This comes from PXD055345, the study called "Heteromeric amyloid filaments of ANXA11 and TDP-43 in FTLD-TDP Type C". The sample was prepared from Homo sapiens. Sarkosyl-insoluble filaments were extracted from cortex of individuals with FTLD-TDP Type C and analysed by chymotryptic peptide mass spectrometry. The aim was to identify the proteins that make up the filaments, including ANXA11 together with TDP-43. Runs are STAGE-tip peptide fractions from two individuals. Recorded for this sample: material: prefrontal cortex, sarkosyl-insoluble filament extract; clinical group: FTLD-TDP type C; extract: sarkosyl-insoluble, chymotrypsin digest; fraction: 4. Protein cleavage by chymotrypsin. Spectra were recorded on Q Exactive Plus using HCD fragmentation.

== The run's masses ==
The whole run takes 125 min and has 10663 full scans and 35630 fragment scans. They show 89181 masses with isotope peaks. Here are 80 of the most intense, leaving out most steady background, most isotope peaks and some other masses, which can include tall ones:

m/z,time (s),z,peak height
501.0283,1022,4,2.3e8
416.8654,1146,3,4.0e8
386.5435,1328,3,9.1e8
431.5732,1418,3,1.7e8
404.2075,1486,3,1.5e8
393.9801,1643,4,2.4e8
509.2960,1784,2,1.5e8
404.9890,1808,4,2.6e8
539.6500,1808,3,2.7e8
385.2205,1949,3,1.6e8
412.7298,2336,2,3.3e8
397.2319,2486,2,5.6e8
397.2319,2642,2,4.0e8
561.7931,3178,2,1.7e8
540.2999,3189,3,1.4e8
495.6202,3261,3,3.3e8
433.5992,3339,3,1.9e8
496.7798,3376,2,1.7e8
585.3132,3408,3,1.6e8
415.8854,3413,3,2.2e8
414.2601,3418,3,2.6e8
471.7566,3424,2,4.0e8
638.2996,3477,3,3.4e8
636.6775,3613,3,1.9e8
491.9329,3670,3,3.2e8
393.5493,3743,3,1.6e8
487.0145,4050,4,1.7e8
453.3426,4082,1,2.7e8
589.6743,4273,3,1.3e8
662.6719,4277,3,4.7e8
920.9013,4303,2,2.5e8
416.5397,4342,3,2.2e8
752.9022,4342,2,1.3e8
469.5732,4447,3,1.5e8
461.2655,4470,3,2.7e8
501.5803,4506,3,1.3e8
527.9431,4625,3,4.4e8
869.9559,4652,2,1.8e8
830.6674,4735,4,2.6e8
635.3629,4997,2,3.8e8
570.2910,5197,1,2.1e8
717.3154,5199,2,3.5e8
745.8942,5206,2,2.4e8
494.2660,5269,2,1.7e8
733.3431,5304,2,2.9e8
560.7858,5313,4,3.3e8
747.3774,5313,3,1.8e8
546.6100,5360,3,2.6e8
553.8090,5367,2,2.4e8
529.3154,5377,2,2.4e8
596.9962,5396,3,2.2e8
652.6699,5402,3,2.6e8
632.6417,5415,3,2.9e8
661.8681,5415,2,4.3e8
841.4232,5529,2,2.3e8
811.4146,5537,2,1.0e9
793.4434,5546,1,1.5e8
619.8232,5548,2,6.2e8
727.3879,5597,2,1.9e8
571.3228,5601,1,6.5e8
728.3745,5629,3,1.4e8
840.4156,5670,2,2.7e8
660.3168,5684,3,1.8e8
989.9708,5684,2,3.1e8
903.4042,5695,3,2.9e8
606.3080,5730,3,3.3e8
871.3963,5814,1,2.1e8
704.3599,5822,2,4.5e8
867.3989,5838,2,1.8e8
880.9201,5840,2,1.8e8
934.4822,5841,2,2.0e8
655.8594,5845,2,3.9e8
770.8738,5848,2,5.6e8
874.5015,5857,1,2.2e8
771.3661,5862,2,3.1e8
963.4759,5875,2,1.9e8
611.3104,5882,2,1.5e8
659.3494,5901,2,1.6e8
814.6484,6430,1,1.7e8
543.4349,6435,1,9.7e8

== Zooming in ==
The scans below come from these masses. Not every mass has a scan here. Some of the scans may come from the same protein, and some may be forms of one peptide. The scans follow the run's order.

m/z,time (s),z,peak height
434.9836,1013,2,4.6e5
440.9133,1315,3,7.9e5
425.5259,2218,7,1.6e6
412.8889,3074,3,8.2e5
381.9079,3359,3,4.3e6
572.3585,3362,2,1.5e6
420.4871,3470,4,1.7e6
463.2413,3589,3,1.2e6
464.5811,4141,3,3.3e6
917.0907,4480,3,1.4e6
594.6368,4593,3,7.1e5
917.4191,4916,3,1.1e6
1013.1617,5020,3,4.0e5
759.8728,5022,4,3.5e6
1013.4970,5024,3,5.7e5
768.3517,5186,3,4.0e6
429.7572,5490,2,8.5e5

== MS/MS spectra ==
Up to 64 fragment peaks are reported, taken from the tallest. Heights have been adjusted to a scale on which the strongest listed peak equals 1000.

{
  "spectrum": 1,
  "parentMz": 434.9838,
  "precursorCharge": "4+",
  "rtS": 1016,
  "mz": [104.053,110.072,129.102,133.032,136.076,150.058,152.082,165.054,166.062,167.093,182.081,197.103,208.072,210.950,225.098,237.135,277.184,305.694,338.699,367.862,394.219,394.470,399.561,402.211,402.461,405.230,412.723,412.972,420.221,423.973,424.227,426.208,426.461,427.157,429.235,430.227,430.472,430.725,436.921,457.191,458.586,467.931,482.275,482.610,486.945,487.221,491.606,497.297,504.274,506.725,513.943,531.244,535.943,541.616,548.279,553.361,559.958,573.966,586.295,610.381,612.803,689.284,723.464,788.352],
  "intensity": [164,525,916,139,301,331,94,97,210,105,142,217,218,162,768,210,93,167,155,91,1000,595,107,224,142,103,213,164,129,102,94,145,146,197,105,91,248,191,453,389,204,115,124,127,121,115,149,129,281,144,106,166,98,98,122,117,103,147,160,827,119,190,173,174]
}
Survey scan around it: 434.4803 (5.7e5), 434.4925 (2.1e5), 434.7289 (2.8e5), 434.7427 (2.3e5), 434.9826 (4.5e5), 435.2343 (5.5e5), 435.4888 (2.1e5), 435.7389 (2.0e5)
Peptide matches:
1) SHSDSRDQVIGHRKL picked at isotope +2 (prob. 0.90)
Protein: SURP and G-patch domain-containing protein 2 (SUGP2, Q8IX01)
Identified fragments: 553.36 is y4 | 277.18 is y4^2 | 610.38 is y5 | 305.69 is y5^2 | 723.46 is y6 | 436.92 is y11^3 | 504.27 is y13^3 | 412.72 is y14^4 | 225.10 is b2 | 427.16 is b4 | 457.19 is b8^2 | 506.73 is b9^2 | 197.10 is a2 | 430.23 is parent-NH3^4 | 110.07 is imm. H | 412.97 is y14^4+i

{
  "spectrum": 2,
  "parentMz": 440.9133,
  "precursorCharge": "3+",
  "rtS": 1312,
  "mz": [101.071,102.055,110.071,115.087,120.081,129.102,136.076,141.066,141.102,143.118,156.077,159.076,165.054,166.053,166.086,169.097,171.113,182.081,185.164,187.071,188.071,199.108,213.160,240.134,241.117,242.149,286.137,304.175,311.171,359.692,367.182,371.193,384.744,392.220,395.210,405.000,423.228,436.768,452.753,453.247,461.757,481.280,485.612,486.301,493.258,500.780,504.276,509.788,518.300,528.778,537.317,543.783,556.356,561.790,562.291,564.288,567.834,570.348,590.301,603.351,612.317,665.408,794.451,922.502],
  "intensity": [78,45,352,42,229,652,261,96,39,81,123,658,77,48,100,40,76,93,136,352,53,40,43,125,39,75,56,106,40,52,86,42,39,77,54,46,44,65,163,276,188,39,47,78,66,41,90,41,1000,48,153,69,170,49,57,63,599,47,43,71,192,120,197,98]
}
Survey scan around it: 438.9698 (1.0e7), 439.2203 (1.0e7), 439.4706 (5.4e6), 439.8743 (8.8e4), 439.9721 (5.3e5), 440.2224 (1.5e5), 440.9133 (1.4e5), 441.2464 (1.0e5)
Peptide matches:
1) DAVLQEKAKRY (prob. 0.99)
Protein: SURP and G-patch domain-containing protein 2 (SUGP2, Q8IX01)
Identified fragments: 182.08 is y1 | 537.32 is y4 | 665.41 is y5 | 794.45 is y6 | 922.50 is y7 | 461.76 is y7^2 | 518.30 is y8^2 | 567.83 is y9^2 | 603.35 is y10^2 | 187.07 is b2 | 286.14 is b3 | 452.75 is y7-H2O^2 | 453.25 is y7-NH3^2 | 509.79 is y8-NH3^2 | 159.08 is a2 | 143.12 is int(AV-CO) | 171.11 is int(AV) | 185.16 is int(VL-CO) | 213.16 is int(VL) | 242.15 is int(LQ) | 371.19 is int(LQE) | 101.07 is imm. Q | 102.06 is imm. E | 136.08 is imm. Y

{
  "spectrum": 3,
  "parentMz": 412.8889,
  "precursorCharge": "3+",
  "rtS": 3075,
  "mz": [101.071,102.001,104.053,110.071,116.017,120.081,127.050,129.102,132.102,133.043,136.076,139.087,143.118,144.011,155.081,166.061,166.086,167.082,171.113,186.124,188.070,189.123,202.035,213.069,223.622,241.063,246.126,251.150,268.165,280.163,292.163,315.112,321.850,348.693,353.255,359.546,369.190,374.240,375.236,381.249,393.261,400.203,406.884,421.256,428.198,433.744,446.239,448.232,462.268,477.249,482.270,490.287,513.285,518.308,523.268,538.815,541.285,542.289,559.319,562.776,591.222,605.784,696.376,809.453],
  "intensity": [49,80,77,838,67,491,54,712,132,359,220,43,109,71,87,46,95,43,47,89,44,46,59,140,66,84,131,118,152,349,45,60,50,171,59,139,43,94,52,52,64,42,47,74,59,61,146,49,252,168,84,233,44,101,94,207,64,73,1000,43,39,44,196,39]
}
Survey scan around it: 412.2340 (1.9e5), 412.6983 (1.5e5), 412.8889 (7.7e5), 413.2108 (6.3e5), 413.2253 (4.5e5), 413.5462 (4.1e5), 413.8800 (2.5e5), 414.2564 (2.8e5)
Peptide matches:
1) C(+57.02)PGLLHPSSRL (prob. 0.99)
Protein: Ribonuclease inhibitor (RNH1, P13489)
Identified fragments: 132.10 is y1 | 375.24 is y3 | 462.27 is y4 | 559.32 is y5 | 280.16 is y5^2 | 696.38 is y6 | 348.69 is y6^2 | 490.29 is y9^2 | 538.82 is y10^2 | 359.55 is y10^3 | 315.11 is b3 | 428.20 is b4 | 541.29 is b5 | 542.29 is y5-NH3 | 523.27 is b5-H2O | 133.04 is a1 | 400.20 is a4 | 513.29 is a5 | 406.88 is parent-H2O^3 | 143.12 is int(GL-CO) | 155.08 is int(PG) | 171.11 is int(GL) | 251.15 is int(LH) | 268.17 is int(PGL) | 381.25 is int(PGLL) | 421.26 is int(GLLH) | 518.31 is int(PGLLH) | 110.07 is imm. H

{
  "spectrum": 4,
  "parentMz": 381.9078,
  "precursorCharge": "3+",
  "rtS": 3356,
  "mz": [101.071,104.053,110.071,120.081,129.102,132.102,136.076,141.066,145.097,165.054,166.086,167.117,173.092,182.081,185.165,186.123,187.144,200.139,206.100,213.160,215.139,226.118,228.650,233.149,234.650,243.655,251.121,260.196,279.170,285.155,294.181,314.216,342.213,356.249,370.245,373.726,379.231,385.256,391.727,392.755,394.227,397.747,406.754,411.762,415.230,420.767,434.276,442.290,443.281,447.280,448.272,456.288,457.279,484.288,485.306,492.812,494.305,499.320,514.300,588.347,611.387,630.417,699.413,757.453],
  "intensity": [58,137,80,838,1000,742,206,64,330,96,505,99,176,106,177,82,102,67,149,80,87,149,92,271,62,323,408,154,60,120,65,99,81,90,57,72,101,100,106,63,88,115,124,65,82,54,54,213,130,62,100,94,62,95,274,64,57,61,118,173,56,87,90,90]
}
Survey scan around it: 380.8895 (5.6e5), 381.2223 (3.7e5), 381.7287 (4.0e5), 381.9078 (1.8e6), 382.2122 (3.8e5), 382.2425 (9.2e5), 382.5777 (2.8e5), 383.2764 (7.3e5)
Peptide matches:
1) TAKGGVGKLVTL (prob. 0.99)
Protein: SURP and G-patch domain-containing protein 2 (SUGP2, Q8IX01)
Identified fragments: 132.10 is y1 | 233.15 is y2 | 630.42 is y6 | 173.09 is b2 | 415.23 is b5 | 514.30 is b6 | 699.41 is b8 | 406.75 is b9^2 | 456.29 is b10^2 | 215.14 is y2-H2O | 397.75 is b9-H2O^2 | 447.28 is b10-H2O^2 | 145.10 is a2 | 342.21 is int(KGGV)

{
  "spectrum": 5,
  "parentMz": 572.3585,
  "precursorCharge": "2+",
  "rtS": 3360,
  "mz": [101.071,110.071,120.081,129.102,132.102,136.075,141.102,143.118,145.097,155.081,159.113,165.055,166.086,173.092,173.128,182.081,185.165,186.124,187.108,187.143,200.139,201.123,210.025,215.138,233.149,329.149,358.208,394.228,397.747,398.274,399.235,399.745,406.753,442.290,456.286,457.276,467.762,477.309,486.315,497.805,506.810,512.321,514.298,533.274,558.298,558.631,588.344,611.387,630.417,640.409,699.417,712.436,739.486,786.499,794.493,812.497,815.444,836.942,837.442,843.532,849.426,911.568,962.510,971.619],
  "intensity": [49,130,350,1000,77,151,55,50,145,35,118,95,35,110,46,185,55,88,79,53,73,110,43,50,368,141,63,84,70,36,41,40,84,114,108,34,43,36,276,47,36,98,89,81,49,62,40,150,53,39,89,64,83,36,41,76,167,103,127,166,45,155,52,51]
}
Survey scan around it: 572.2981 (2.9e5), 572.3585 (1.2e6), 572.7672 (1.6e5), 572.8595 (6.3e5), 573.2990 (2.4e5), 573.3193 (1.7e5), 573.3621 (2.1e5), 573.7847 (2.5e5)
The same neutral mass as scan 4, at another charge and at about the same time. Shared peaks include that scan's b2, b6, b8, b9^2, b10^2, y1, y2 and y6.
Peptide matches:
1) TAKGGVGKLVTL (prob. 0.99)
Protein: SURP and G-patch domain-containing protein 2 (SUGP2, Q8IX01)
Identified fragments: 132.10 is y1 | 233.15 is y2 | 630.42 is y6 | 786.50 is y8 | 843.53 is y9 | 971.62 is y10 | 486.32 is y10^2 | 173.09 is b2 | 358.21 is b4 | 514.30 is b6 | 699.42 is b8 | 812.50 is b9 | 406.75 is b9^2 | 911.57 is b10 | 456.29 is b10^2 | 506.81 is b11^2 | 215.14 is y2-H2O | 477.31 is y10-H2O^2 | 155.08 is b2-H2O | 794.49 is b9-H2O | 397.75 is b9-H2O^2 | 497.81 is b11-H2O^2 | 145.10 is a2 | 398.27 is int(VGKL)

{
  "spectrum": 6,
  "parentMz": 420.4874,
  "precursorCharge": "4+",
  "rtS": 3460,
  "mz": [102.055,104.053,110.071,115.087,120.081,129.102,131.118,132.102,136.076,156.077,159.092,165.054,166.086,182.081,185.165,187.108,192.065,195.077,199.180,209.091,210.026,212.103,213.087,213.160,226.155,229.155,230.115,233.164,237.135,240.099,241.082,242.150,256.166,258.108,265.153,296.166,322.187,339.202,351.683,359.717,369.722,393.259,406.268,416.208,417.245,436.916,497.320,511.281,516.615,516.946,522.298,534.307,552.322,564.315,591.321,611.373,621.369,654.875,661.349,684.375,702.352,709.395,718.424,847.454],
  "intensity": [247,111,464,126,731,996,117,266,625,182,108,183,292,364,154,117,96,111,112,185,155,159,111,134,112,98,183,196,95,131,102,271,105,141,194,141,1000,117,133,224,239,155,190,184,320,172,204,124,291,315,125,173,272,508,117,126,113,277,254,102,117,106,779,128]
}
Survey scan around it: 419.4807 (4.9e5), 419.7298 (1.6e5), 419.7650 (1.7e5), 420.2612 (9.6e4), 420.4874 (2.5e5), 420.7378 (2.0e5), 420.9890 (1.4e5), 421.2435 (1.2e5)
Peptide matches:
1) IQEPKVHEPVRIAY (prob. 0.99)
Protein: SURP and G-patch domain-containing protein 2 (SUGP2, Q8IX01)
Identified fragments: 182.08 is y1 | 522.30 is y4 | 621.37 is y5 | 718.42 is y6 | 359.72 is y6^2 | 847.45 is y7 | 654.88 is y11^2 | 436.92 is y11^3 | 242.15 is b2 | 339.20 is b6-H2O^2 | 591.32 is int(PKVHE) | 102.06 is imm. E | 110.07 is imm. H | 136.08 is imm. Y

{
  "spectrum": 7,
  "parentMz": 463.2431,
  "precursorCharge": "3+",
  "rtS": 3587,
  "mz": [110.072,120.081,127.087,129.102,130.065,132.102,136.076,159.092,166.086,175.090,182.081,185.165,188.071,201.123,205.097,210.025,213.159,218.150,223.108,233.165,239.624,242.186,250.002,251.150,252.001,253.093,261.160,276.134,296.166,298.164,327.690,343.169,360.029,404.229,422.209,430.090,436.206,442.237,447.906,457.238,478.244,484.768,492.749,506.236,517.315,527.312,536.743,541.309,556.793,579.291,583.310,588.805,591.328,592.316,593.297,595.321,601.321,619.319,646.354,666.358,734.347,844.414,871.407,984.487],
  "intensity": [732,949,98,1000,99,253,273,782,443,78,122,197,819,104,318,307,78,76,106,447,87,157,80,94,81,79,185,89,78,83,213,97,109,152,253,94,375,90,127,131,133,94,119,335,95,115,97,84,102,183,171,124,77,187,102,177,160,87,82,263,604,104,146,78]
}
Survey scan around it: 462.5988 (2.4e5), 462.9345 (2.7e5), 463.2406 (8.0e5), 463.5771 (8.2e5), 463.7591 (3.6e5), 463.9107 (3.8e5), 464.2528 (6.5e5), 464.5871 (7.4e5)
Peptide matches:
1) GREYIDHLKAW (prob. 0.99)
Protein: SURP and G-patch domain-containing protein 2 (SUGP2, Q8IX01)
Identified fragments: 205.10 is y1 | 276.13 is y2 | 404.23 is y3 | 517.32 is y4 | 327.69 is y5^2 | 343.17 is b3 | 506.24 is b4 | 619.32 is b5 | 734.35 is b6 | 871.41 is b7 | 436.21 is b7^2 | 984.49 is b8 | 492.75 is b8^2 | 556.79 is b9^2 | 592.32 is b10^2 | 579.29 is y9-NH3^2 | 583.31 is b10-H2O^2 | 478.24 is a4 | 591.33 is a5 | 457.24 is parent-H2O^3 | 110.07 is imm. H | 136.08 is imm. Y | 159.09 is imm. W

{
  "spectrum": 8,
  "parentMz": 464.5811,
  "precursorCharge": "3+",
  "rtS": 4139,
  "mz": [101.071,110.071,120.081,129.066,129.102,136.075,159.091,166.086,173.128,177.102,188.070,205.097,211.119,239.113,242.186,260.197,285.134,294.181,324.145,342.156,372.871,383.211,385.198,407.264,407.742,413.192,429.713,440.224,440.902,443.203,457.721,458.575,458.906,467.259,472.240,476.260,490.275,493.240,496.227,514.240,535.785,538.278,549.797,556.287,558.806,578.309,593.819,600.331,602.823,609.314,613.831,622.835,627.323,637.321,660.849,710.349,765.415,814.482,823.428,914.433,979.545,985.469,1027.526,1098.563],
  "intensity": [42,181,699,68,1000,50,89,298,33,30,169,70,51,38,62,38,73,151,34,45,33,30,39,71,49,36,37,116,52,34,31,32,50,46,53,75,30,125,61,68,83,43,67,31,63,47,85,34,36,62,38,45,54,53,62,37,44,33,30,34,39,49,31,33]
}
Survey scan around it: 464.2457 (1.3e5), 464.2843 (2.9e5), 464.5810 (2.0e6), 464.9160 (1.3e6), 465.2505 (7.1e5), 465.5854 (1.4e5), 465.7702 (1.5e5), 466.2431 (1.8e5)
Peptide matches:
1) AGFHTIKDDIKF (prob. 0.99)
Protein: SURP and G-patch domain-containing protein 2 (SUGP2, Q8IX01)
Identified fragments: 166.09 is y1 | 294.18 is y2 | 407.26 is y3 | 637.32 is y5 | 765.42 is y6 | 383.21 is y6^2 | 979.55 is y8 | 490.28 is y8^2 | 558.81 is y9^2 | 372.87 is y9^3 | 660.85 is y11^2 | 440.90 is y11^3 | 129.07 is b2 | 413.19 is b4 | 514.24 is b5 | 627.32 is b6 | 985.47 is b9 | 493.24 is b9^2 | 1098.56 is b10 | 613.83 is b11^2 | 549.80 is y9-H2O^2 | 496.23 is b5-H2O | 609.31 is b6-H2O | 101.07 is a2 | 385.20 is a4 | 458.58 is parent-H2O^3 | 458.91 is parent-NH3^3 | 177.10 is int(GF-CO) | 205.10 is int(GF) | 211.12 is int(HT-CO) | 239.11 is int(HT) | 242.19 is int(IK) | 285.13 is int(FH) | 342.16 is int(GFH) | 443.20 is int(GFHT) | 472.24 is int(IKDD) | 110.07 is imm. H | 120.08 is imm. F

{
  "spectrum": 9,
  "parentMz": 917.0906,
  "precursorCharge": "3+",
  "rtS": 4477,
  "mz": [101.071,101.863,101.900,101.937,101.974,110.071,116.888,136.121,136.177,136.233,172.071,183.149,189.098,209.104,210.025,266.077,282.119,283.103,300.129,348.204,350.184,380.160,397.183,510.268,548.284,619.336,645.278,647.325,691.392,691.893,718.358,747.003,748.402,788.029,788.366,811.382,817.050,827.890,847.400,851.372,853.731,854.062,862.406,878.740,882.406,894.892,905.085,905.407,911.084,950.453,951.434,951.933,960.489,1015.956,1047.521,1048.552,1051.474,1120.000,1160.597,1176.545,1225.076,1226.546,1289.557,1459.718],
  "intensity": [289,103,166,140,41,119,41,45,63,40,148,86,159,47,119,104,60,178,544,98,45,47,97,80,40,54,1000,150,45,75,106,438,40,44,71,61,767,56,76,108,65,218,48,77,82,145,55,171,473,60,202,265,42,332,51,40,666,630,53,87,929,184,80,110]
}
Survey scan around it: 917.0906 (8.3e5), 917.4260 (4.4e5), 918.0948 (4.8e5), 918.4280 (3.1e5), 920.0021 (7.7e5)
Peptide matches:
1) NGQPIHAELSPVTDFREAC(+57.02)C(+57.02)RQY picked at isotope +1 (prob. 0.90)
Protein: Splicing factor U2AF 35 kDa subunit (U2AF1, Q01081)
Identified fragments: 1289.56 is y9 | 645.28 is y9^2 | 851.37 is y13^2 | 894.89 is y14^2 | 951.43 is y15^2 | 1015.96 is y16^2 | 1051.47 is y17^2 | 1120.00 is y18^2 | 1176.55 is y19^2 | 1225.08 is y20^2 | 817.05 is y20^3 | 878.74 is y22^3 | 172.07 is b2 | 300.13 is b3 | 397.18 is b4 | 510.27 is b5 | 647.33 is b6 | 718.36 is b7 | 847.40 is b8 | 960.49 is b9 | 1047.52 is b10 | 1459.72 is b14 | 282.12 is b3-H2O | 283.10 is b3-NH3 | 380.16 is b4-NH3 | 911.08 is parent-NH3^3 | 209.10 is int(HA) | 348.20 is int(PIH) | 548.28 is int(PIHAE) | 101.07 is imm. Q | 110.07 is imm. H | 951.93 is y15^2+i

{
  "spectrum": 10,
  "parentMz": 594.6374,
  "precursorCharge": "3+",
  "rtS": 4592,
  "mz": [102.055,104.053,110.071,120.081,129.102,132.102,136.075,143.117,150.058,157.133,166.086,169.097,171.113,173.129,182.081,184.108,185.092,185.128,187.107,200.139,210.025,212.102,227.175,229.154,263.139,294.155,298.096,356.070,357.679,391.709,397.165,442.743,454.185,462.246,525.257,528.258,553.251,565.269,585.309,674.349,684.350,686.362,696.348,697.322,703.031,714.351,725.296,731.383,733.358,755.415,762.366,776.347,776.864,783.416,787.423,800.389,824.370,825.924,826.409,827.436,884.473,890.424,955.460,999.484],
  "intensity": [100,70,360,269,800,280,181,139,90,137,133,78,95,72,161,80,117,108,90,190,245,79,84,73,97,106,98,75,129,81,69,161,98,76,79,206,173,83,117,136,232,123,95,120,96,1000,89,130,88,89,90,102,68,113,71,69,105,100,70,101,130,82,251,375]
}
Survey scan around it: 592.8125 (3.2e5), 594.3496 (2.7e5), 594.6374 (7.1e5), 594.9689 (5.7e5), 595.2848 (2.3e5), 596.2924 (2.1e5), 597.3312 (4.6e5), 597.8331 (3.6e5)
Peptide matches:
1) NLRSNELGDVGVHC(+57.02)VL (prob. 0.99)
Protein: Ribonuclease inhibitor (RNH1, P13489)
Identified fragments: 132.10 is y1 | 528.26 is y4 | 684.35 is y6 | 783.42 is y7 | 955.46 is y9 | 585.31 is b5 | 714.35 is b6 | 357.68 is b6^2 | 827.44 is b7 | 999.48 is b9 | 696.35 is b13^2 | 184.11 is b3-NH3^2 | 697.32 is b6-NH3 | 200.14 is a2 | 143.12 is int(LG-CO) | 171.11 is int(LG) | 294.16 is int(GVH) | 298.10 is int(HC(+57.02)) | 397.17 is int(VHC(+57.02)) | 454.19 is int(GVHC(+57.02)) | 102.06 is imm. E | 110.07 is imm. H

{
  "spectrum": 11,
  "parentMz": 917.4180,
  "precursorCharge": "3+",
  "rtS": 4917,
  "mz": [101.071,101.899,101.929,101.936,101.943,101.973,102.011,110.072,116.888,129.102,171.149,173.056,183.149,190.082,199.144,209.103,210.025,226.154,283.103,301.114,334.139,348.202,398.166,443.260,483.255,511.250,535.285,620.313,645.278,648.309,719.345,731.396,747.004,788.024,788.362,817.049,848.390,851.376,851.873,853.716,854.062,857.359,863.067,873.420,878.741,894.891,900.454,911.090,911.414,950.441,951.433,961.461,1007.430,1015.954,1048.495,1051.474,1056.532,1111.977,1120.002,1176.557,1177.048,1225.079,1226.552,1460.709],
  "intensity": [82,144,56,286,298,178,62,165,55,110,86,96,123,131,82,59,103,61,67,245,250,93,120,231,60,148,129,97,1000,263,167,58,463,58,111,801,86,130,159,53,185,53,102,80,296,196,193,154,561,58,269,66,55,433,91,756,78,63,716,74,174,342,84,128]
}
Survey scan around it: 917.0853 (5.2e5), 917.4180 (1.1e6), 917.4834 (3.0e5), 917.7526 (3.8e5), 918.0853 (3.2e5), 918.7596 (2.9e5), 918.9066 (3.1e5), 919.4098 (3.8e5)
Peptide matches:
1) N(+0.98)GQPIHAELSPVTDFREAC(+57.02)C(+57.02)RQY picked at isotope +1 (prob. 0.90)
Protein: Splicing factor U2AF 35 kDa subunit (U2AF1, Q01081)
Identified fragments: 645.28 is y9^2 | 851.38 is y13^2 | 894.89 is y14^2 | 951.43 is y15^2 | 1015.95 is y16^2 | 1051.47 is y17^2 | 1120.00 is y18^2 | 1225.08 is y20^2 | 817.05 is y20^3 | 878.74 is y22^3 | 173.06 is b2 | 301.11 is b3 | 398.17 is b4 | 511.25 is b5 | 648.31 is b6 | 719.35 is b7 | 848.39 is b8 | 1048.50 is b10 | 1460.71 is b14 | 283.10 is b3-H2O | 483.26 is a5 | 620.31 is a6 | 911.09 is parent-H2O^3 | 911.41 is parent-NH3^3 | 209.10 is int(HA) | 348.20 is int(PIH) | 101.07 is imm. Q | 110.07 is imm. H | 851.87 is y13^2+i

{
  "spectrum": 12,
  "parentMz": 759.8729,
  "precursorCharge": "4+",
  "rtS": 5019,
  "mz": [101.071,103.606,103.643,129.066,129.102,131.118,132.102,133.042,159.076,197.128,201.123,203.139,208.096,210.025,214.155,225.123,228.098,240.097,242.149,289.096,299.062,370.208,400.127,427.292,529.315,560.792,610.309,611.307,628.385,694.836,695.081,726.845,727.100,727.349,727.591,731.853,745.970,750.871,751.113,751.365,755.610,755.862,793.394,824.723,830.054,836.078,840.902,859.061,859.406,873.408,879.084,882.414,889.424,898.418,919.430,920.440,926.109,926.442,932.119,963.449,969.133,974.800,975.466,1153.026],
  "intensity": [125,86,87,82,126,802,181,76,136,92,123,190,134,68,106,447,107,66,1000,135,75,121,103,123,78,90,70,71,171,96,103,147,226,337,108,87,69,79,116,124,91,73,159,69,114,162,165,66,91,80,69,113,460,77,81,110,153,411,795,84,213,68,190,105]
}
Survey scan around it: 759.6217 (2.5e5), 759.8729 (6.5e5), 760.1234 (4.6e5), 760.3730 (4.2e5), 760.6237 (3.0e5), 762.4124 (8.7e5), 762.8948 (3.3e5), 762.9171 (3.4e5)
Peptide matches:
1) LQQC(+57.02)QVVRLDDC(+57.02)GLTEARC(+57.02)KDISSAL picked at isotope +1 (prob. 0.90)
Protein: Ribonuclease inhibitor (RNH1, P13489)
Identified fragments: 132.10 is y1 | 203.14 is y2 | 560.79 is y10^2 | 840.90 is y15^2 | 898.42 is y16^2 | 727.35 is y19^3 | 793.39 is y21^3 | 836.08 is y22^3 | 889.42 is y23^3 | 932.12 is y24^3 | 974.80 is y25^3 | 242.15 is b2 | 370.21 is b3 | 225.12 is b2-NH3 | 214.16 is a2 | 159.08 is int(SA) | 201.12 is int(IS) | 289.10 is int(QC(+57.02)) | 101.07 is imm. Q | 133.04 is imm. C(cam)

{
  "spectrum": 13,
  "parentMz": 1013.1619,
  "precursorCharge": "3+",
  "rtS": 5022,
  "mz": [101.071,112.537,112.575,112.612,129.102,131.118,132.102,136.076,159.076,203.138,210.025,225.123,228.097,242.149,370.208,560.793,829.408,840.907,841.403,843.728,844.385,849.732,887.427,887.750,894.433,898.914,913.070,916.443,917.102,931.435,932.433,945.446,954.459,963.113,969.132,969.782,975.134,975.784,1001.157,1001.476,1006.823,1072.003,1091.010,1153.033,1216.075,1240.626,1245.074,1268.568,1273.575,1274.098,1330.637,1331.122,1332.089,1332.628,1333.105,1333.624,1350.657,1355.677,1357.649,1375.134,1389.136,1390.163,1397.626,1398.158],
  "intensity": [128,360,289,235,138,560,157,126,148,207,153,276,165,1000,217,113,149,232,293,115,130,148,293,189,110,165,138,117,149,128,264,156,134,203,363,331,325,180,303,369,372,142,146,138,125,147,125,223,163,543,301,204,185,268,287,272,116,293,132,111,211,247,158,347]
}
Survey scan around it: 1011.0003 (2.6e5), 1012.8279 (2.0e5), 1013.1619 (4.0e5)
Peptide matches:
1) LQQC(+57.02)QVVRLDDC(+57.02)GLTEARC(+57.02)KDISSAL picked at isotope +2 (prob. 0.90)
Protein: Ribonuclease inhibitor (RNH1, P13489)
Identified fragments: 132.10 is y1 | 203.14 is y2 | 560.79 is y10^2 | 1350.66 is y12 | 840.91 is y15^2 | 1333.62 is y23^2 | 242.15 is b2 | 370.21 is b3 | 1240.63 is b10 | 1355.68 is b11 | 1072.00 is b18^2 | 1216.08 is b20^2 | 1273.58 is b21^2 | 1389.14 is y24-NH3^2 | 225.12 is b2-NH3 | 1006.82 is parent-NH3^3 | 101.07 is imm. Q | 841.40 is y15^2+i

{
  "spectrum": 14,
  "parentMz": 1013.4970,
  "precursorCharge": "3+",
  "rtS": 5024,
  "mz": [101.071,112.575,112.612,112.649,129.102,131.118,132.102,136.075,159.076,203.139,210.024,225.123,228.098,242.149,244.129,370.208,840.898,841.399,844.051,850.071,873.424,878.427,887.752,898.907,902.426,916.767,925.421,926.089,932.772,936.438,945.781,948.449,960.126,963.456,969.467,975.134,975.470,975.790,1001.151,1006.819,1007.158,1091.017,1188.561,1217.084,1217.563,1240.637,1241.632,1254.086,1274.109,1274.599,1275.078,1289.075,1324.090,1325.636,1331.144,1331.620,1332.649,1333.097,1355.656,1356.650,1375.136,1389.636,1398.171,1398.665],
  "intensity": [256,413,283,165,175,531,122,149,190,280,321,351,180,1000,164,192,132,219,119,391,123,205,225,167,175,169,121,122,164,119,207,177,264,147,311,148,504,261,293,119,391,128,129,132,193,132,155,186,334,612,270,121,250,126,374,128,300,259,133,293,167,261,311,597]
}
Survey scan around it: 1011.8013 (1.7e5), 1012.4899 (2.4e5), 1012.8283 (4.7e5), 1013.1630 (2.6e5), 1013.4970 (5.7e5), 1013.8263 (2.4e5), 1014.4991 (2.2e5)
Peptide matches:
1) LQQC(+57.02)QVVRLDDC(+57.02)GLTEARC(+57.02)KDISSAL picked at isotope +3 (prob. 0.55)
Protein: Ribonuclease inhibitor (RNH1, P13489), if the peptide is right
Identified fragments: 132.10 is y1 | 203.14 is y2 | 840.90 is y15^2 | 242.15 is b2 | 370.21 is b3 | 1240.64 is b10 | 1355.66 is b11 | 1332.65 is y12-H2O | 225.12 is b2-NH3 | 1006.82 is parent-NH3^3 | 101.07 is imm. Q | 841.40 is y15^2+i | 1007.16 is parent-NH3^3+i | 1241.63 is b10+i | 1356.65 is b11+i

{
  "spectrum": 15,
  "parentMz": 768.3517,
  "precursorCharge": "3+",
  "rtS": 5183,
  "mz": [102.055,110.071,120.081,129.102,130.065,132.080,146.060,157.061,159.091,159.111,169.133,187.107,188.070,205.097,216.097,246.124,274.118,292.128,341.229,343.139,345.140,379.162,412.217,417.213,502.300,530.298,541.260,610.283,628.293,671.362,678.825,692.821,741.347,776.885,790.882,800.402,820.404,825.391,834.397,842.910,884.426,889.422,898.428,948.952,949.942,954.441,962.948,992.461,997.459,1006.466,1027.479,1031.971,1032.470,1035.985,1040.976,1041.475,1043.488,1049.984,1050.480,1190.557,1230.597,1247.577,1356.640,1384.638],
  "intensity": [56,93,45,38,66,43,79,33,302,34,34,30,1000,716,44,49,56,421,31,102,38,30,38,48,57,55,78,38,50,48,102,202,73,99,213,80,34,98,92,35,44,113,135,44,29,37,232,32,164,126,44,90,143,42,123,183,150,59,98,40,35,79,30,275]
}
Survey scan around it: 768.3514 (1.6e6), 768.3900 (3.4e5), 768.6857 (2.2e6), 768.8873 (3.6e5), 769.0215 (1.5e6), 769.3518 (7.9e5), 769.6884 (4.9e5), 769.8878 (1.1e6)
Peptide matches:
1) ALRGSWEQDFGHPVSQESSW (prob. 0.99)
Protein: SURP and G-patch domain-containing protein 2 (SUGP2, Q8IX01)
Identified fragments: 205.10 is y1 | 292.13 is y2 | 379.16 is y3 | 341.23 is b3 | 671.36 is b6 | 800.40 is b7 | 1043.49 is b9 | 1190.56 is b10 | 1247.58 is b11 | 1384.64 is b12 | 692.82 is b12^2 | 741.35 is b13^2 | 790.88 is b14^2 | 834.40 is b15^2 | 898.43 is b16^2 | 962.95 is b17^2 | 1006.47 is b18^2 | 1049.98 is b19^2 | 274.12 is y2-H2O | 825.39 is b15-H2O^2 | 889.42 is b16-H2O^2 | 954.44 is b17-NH3^2 | 997.46 is b18-H2O^2 | 1040.98 is b19-H2O^2 | 1041.48 is b19-NH3^2 | 1356.64 is a12 | 159.11 is int(VS-CO) | 187.11 is int(VS) | 216.10 is int(SQ) | 345.14 is int(SQE) | 412.22 is int(PVSQ) | 541.26 is int(PVSQE) | 628.29 is int(PVSQES) | 102.06 is imm. E | 110.07 is imm. H | 120.08 is imm. F | 159.09 is imm. W | 1050.48 is b19^2+i

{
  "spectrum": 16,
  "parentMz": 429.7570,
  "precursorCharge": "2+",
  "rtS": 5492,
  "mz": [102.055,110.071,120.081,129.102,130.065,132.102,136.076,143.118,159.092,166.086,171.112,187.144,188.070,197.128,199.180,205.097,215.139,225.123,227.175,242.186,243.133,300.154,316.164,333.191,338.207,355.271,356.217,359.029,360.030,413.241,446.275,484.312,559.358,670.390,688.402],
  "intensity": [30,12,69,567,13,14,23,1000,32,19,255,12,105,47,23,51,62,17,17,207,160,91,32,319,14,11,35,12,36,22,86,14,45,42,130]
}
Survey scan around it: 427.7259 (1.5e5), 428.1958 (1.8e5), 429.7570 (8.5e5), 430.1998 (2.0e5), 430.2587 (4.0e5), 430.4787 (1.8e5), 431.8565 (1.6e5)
Peptide matches:
1) GIEIIKW (prob. 0.99)
Protein: SURP and G-patch domain-containing protein 2 (SUGP2, Q8IX01)
Identified fragments: 205.10 is y1 | 333.19 is y2 | 446.28 is y3 | 559.36 is y4 | 688.40 is y5 | 171.11 is b2 | 300.15 is b3 | 413.24 is b4 | 316.16 is y2-NH3 | 670.39 is y5-H2O | 143.12 is a2 | 199.18 is int(II-CO) | 215.14 is int(IE-CO) | 225.12 is int(IE-H2O) | 227.18 is int(II) | 242.19 is int(IK) | 243.13 is int(IE) | 338.21 is int(IEI-H2O) | 355.27 is int(IIK) | 356.22 is int(IEI) | 484.31 is int(EIIK) | 102.06 is imm. E | 159.09 is imm. W

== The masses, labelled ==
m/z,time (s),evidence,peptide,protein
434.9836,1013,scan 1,SHSDSRDQVIGHRKL picked at isotope +2,SUGP2
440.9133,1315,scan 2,DAVLQEKAKRY,SUGP2
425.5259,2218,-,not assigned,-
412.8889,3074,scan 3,C(+57.02)PGLLHPSSRL,RNH1
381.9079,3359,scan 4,TAKGGVGKLVTL,SUGP2
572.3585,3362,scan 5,TAKGGVGKLVTL,SUGP2
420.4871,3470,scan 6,IQEPKVHEPVRIAY,SUGP2
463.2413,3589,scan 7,GREYIDHLKAW,SUGP2
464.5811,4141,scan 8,AGFHTIKDDIKF,SUGP2
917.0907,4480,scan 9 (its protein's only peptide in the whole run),NGQPIHAELSPVTDFREAC(+57.02)C(+57.02)RQY picked at isotope +1,U2AF1 (rests on one peptide)
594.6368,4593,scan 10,NLRSNELGDVGVHC(+57.02)VL,RNH1
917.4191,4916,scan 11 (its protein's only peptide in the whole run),N(+0.98)GQPIHAELSPVTDFREAC(+57.02)C(+57.02)RQY picked at isotope +1,U2AF1 (rests on one peptide)
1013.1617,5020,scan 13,LQQC(+57.02)QVVRLDDC(+57.02)GLTEARC(+57.02)KDISSAL picked at isotope +2,RNH1
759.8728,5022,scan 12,LQQC(+57.02)QVVRLDDC(+57.02)GLTEARC(+57.02)KDISSAL picked at isotope +1,RNH1
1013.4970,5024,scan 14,LQQC(+57.02)QVVRLDDC(+57.02)GLTEARC(+57.02)KDISSAL picked at isotope +3 (uncertain),"RNH1, if the peptide is right"
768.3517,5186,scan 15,ALRGSWEQDFGHPVSQESSW,SUGP2
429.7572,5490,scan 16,GIEIIKW,SUGP2

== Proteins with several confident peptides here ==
- Scans 1, 2, 4, 5, 6, 7, 8, 15 and 16: 8 peptides of SURP and G-patch domain-containing protein 2 (SUGP2, Q8IX01). These scans cover residues 12-22, 114-128, 139-158, 236-247, 329-347, 524-534 and 972-985 of its 1082 residues.
- Scans 3, 10, 12 and 13: 3 peptides of Ribonuclease inhibitor (RNH1, P13489). These scans cover residues 27-52, 62-77 and 248-258 of its 461 residues. Scan 14 may belong here too.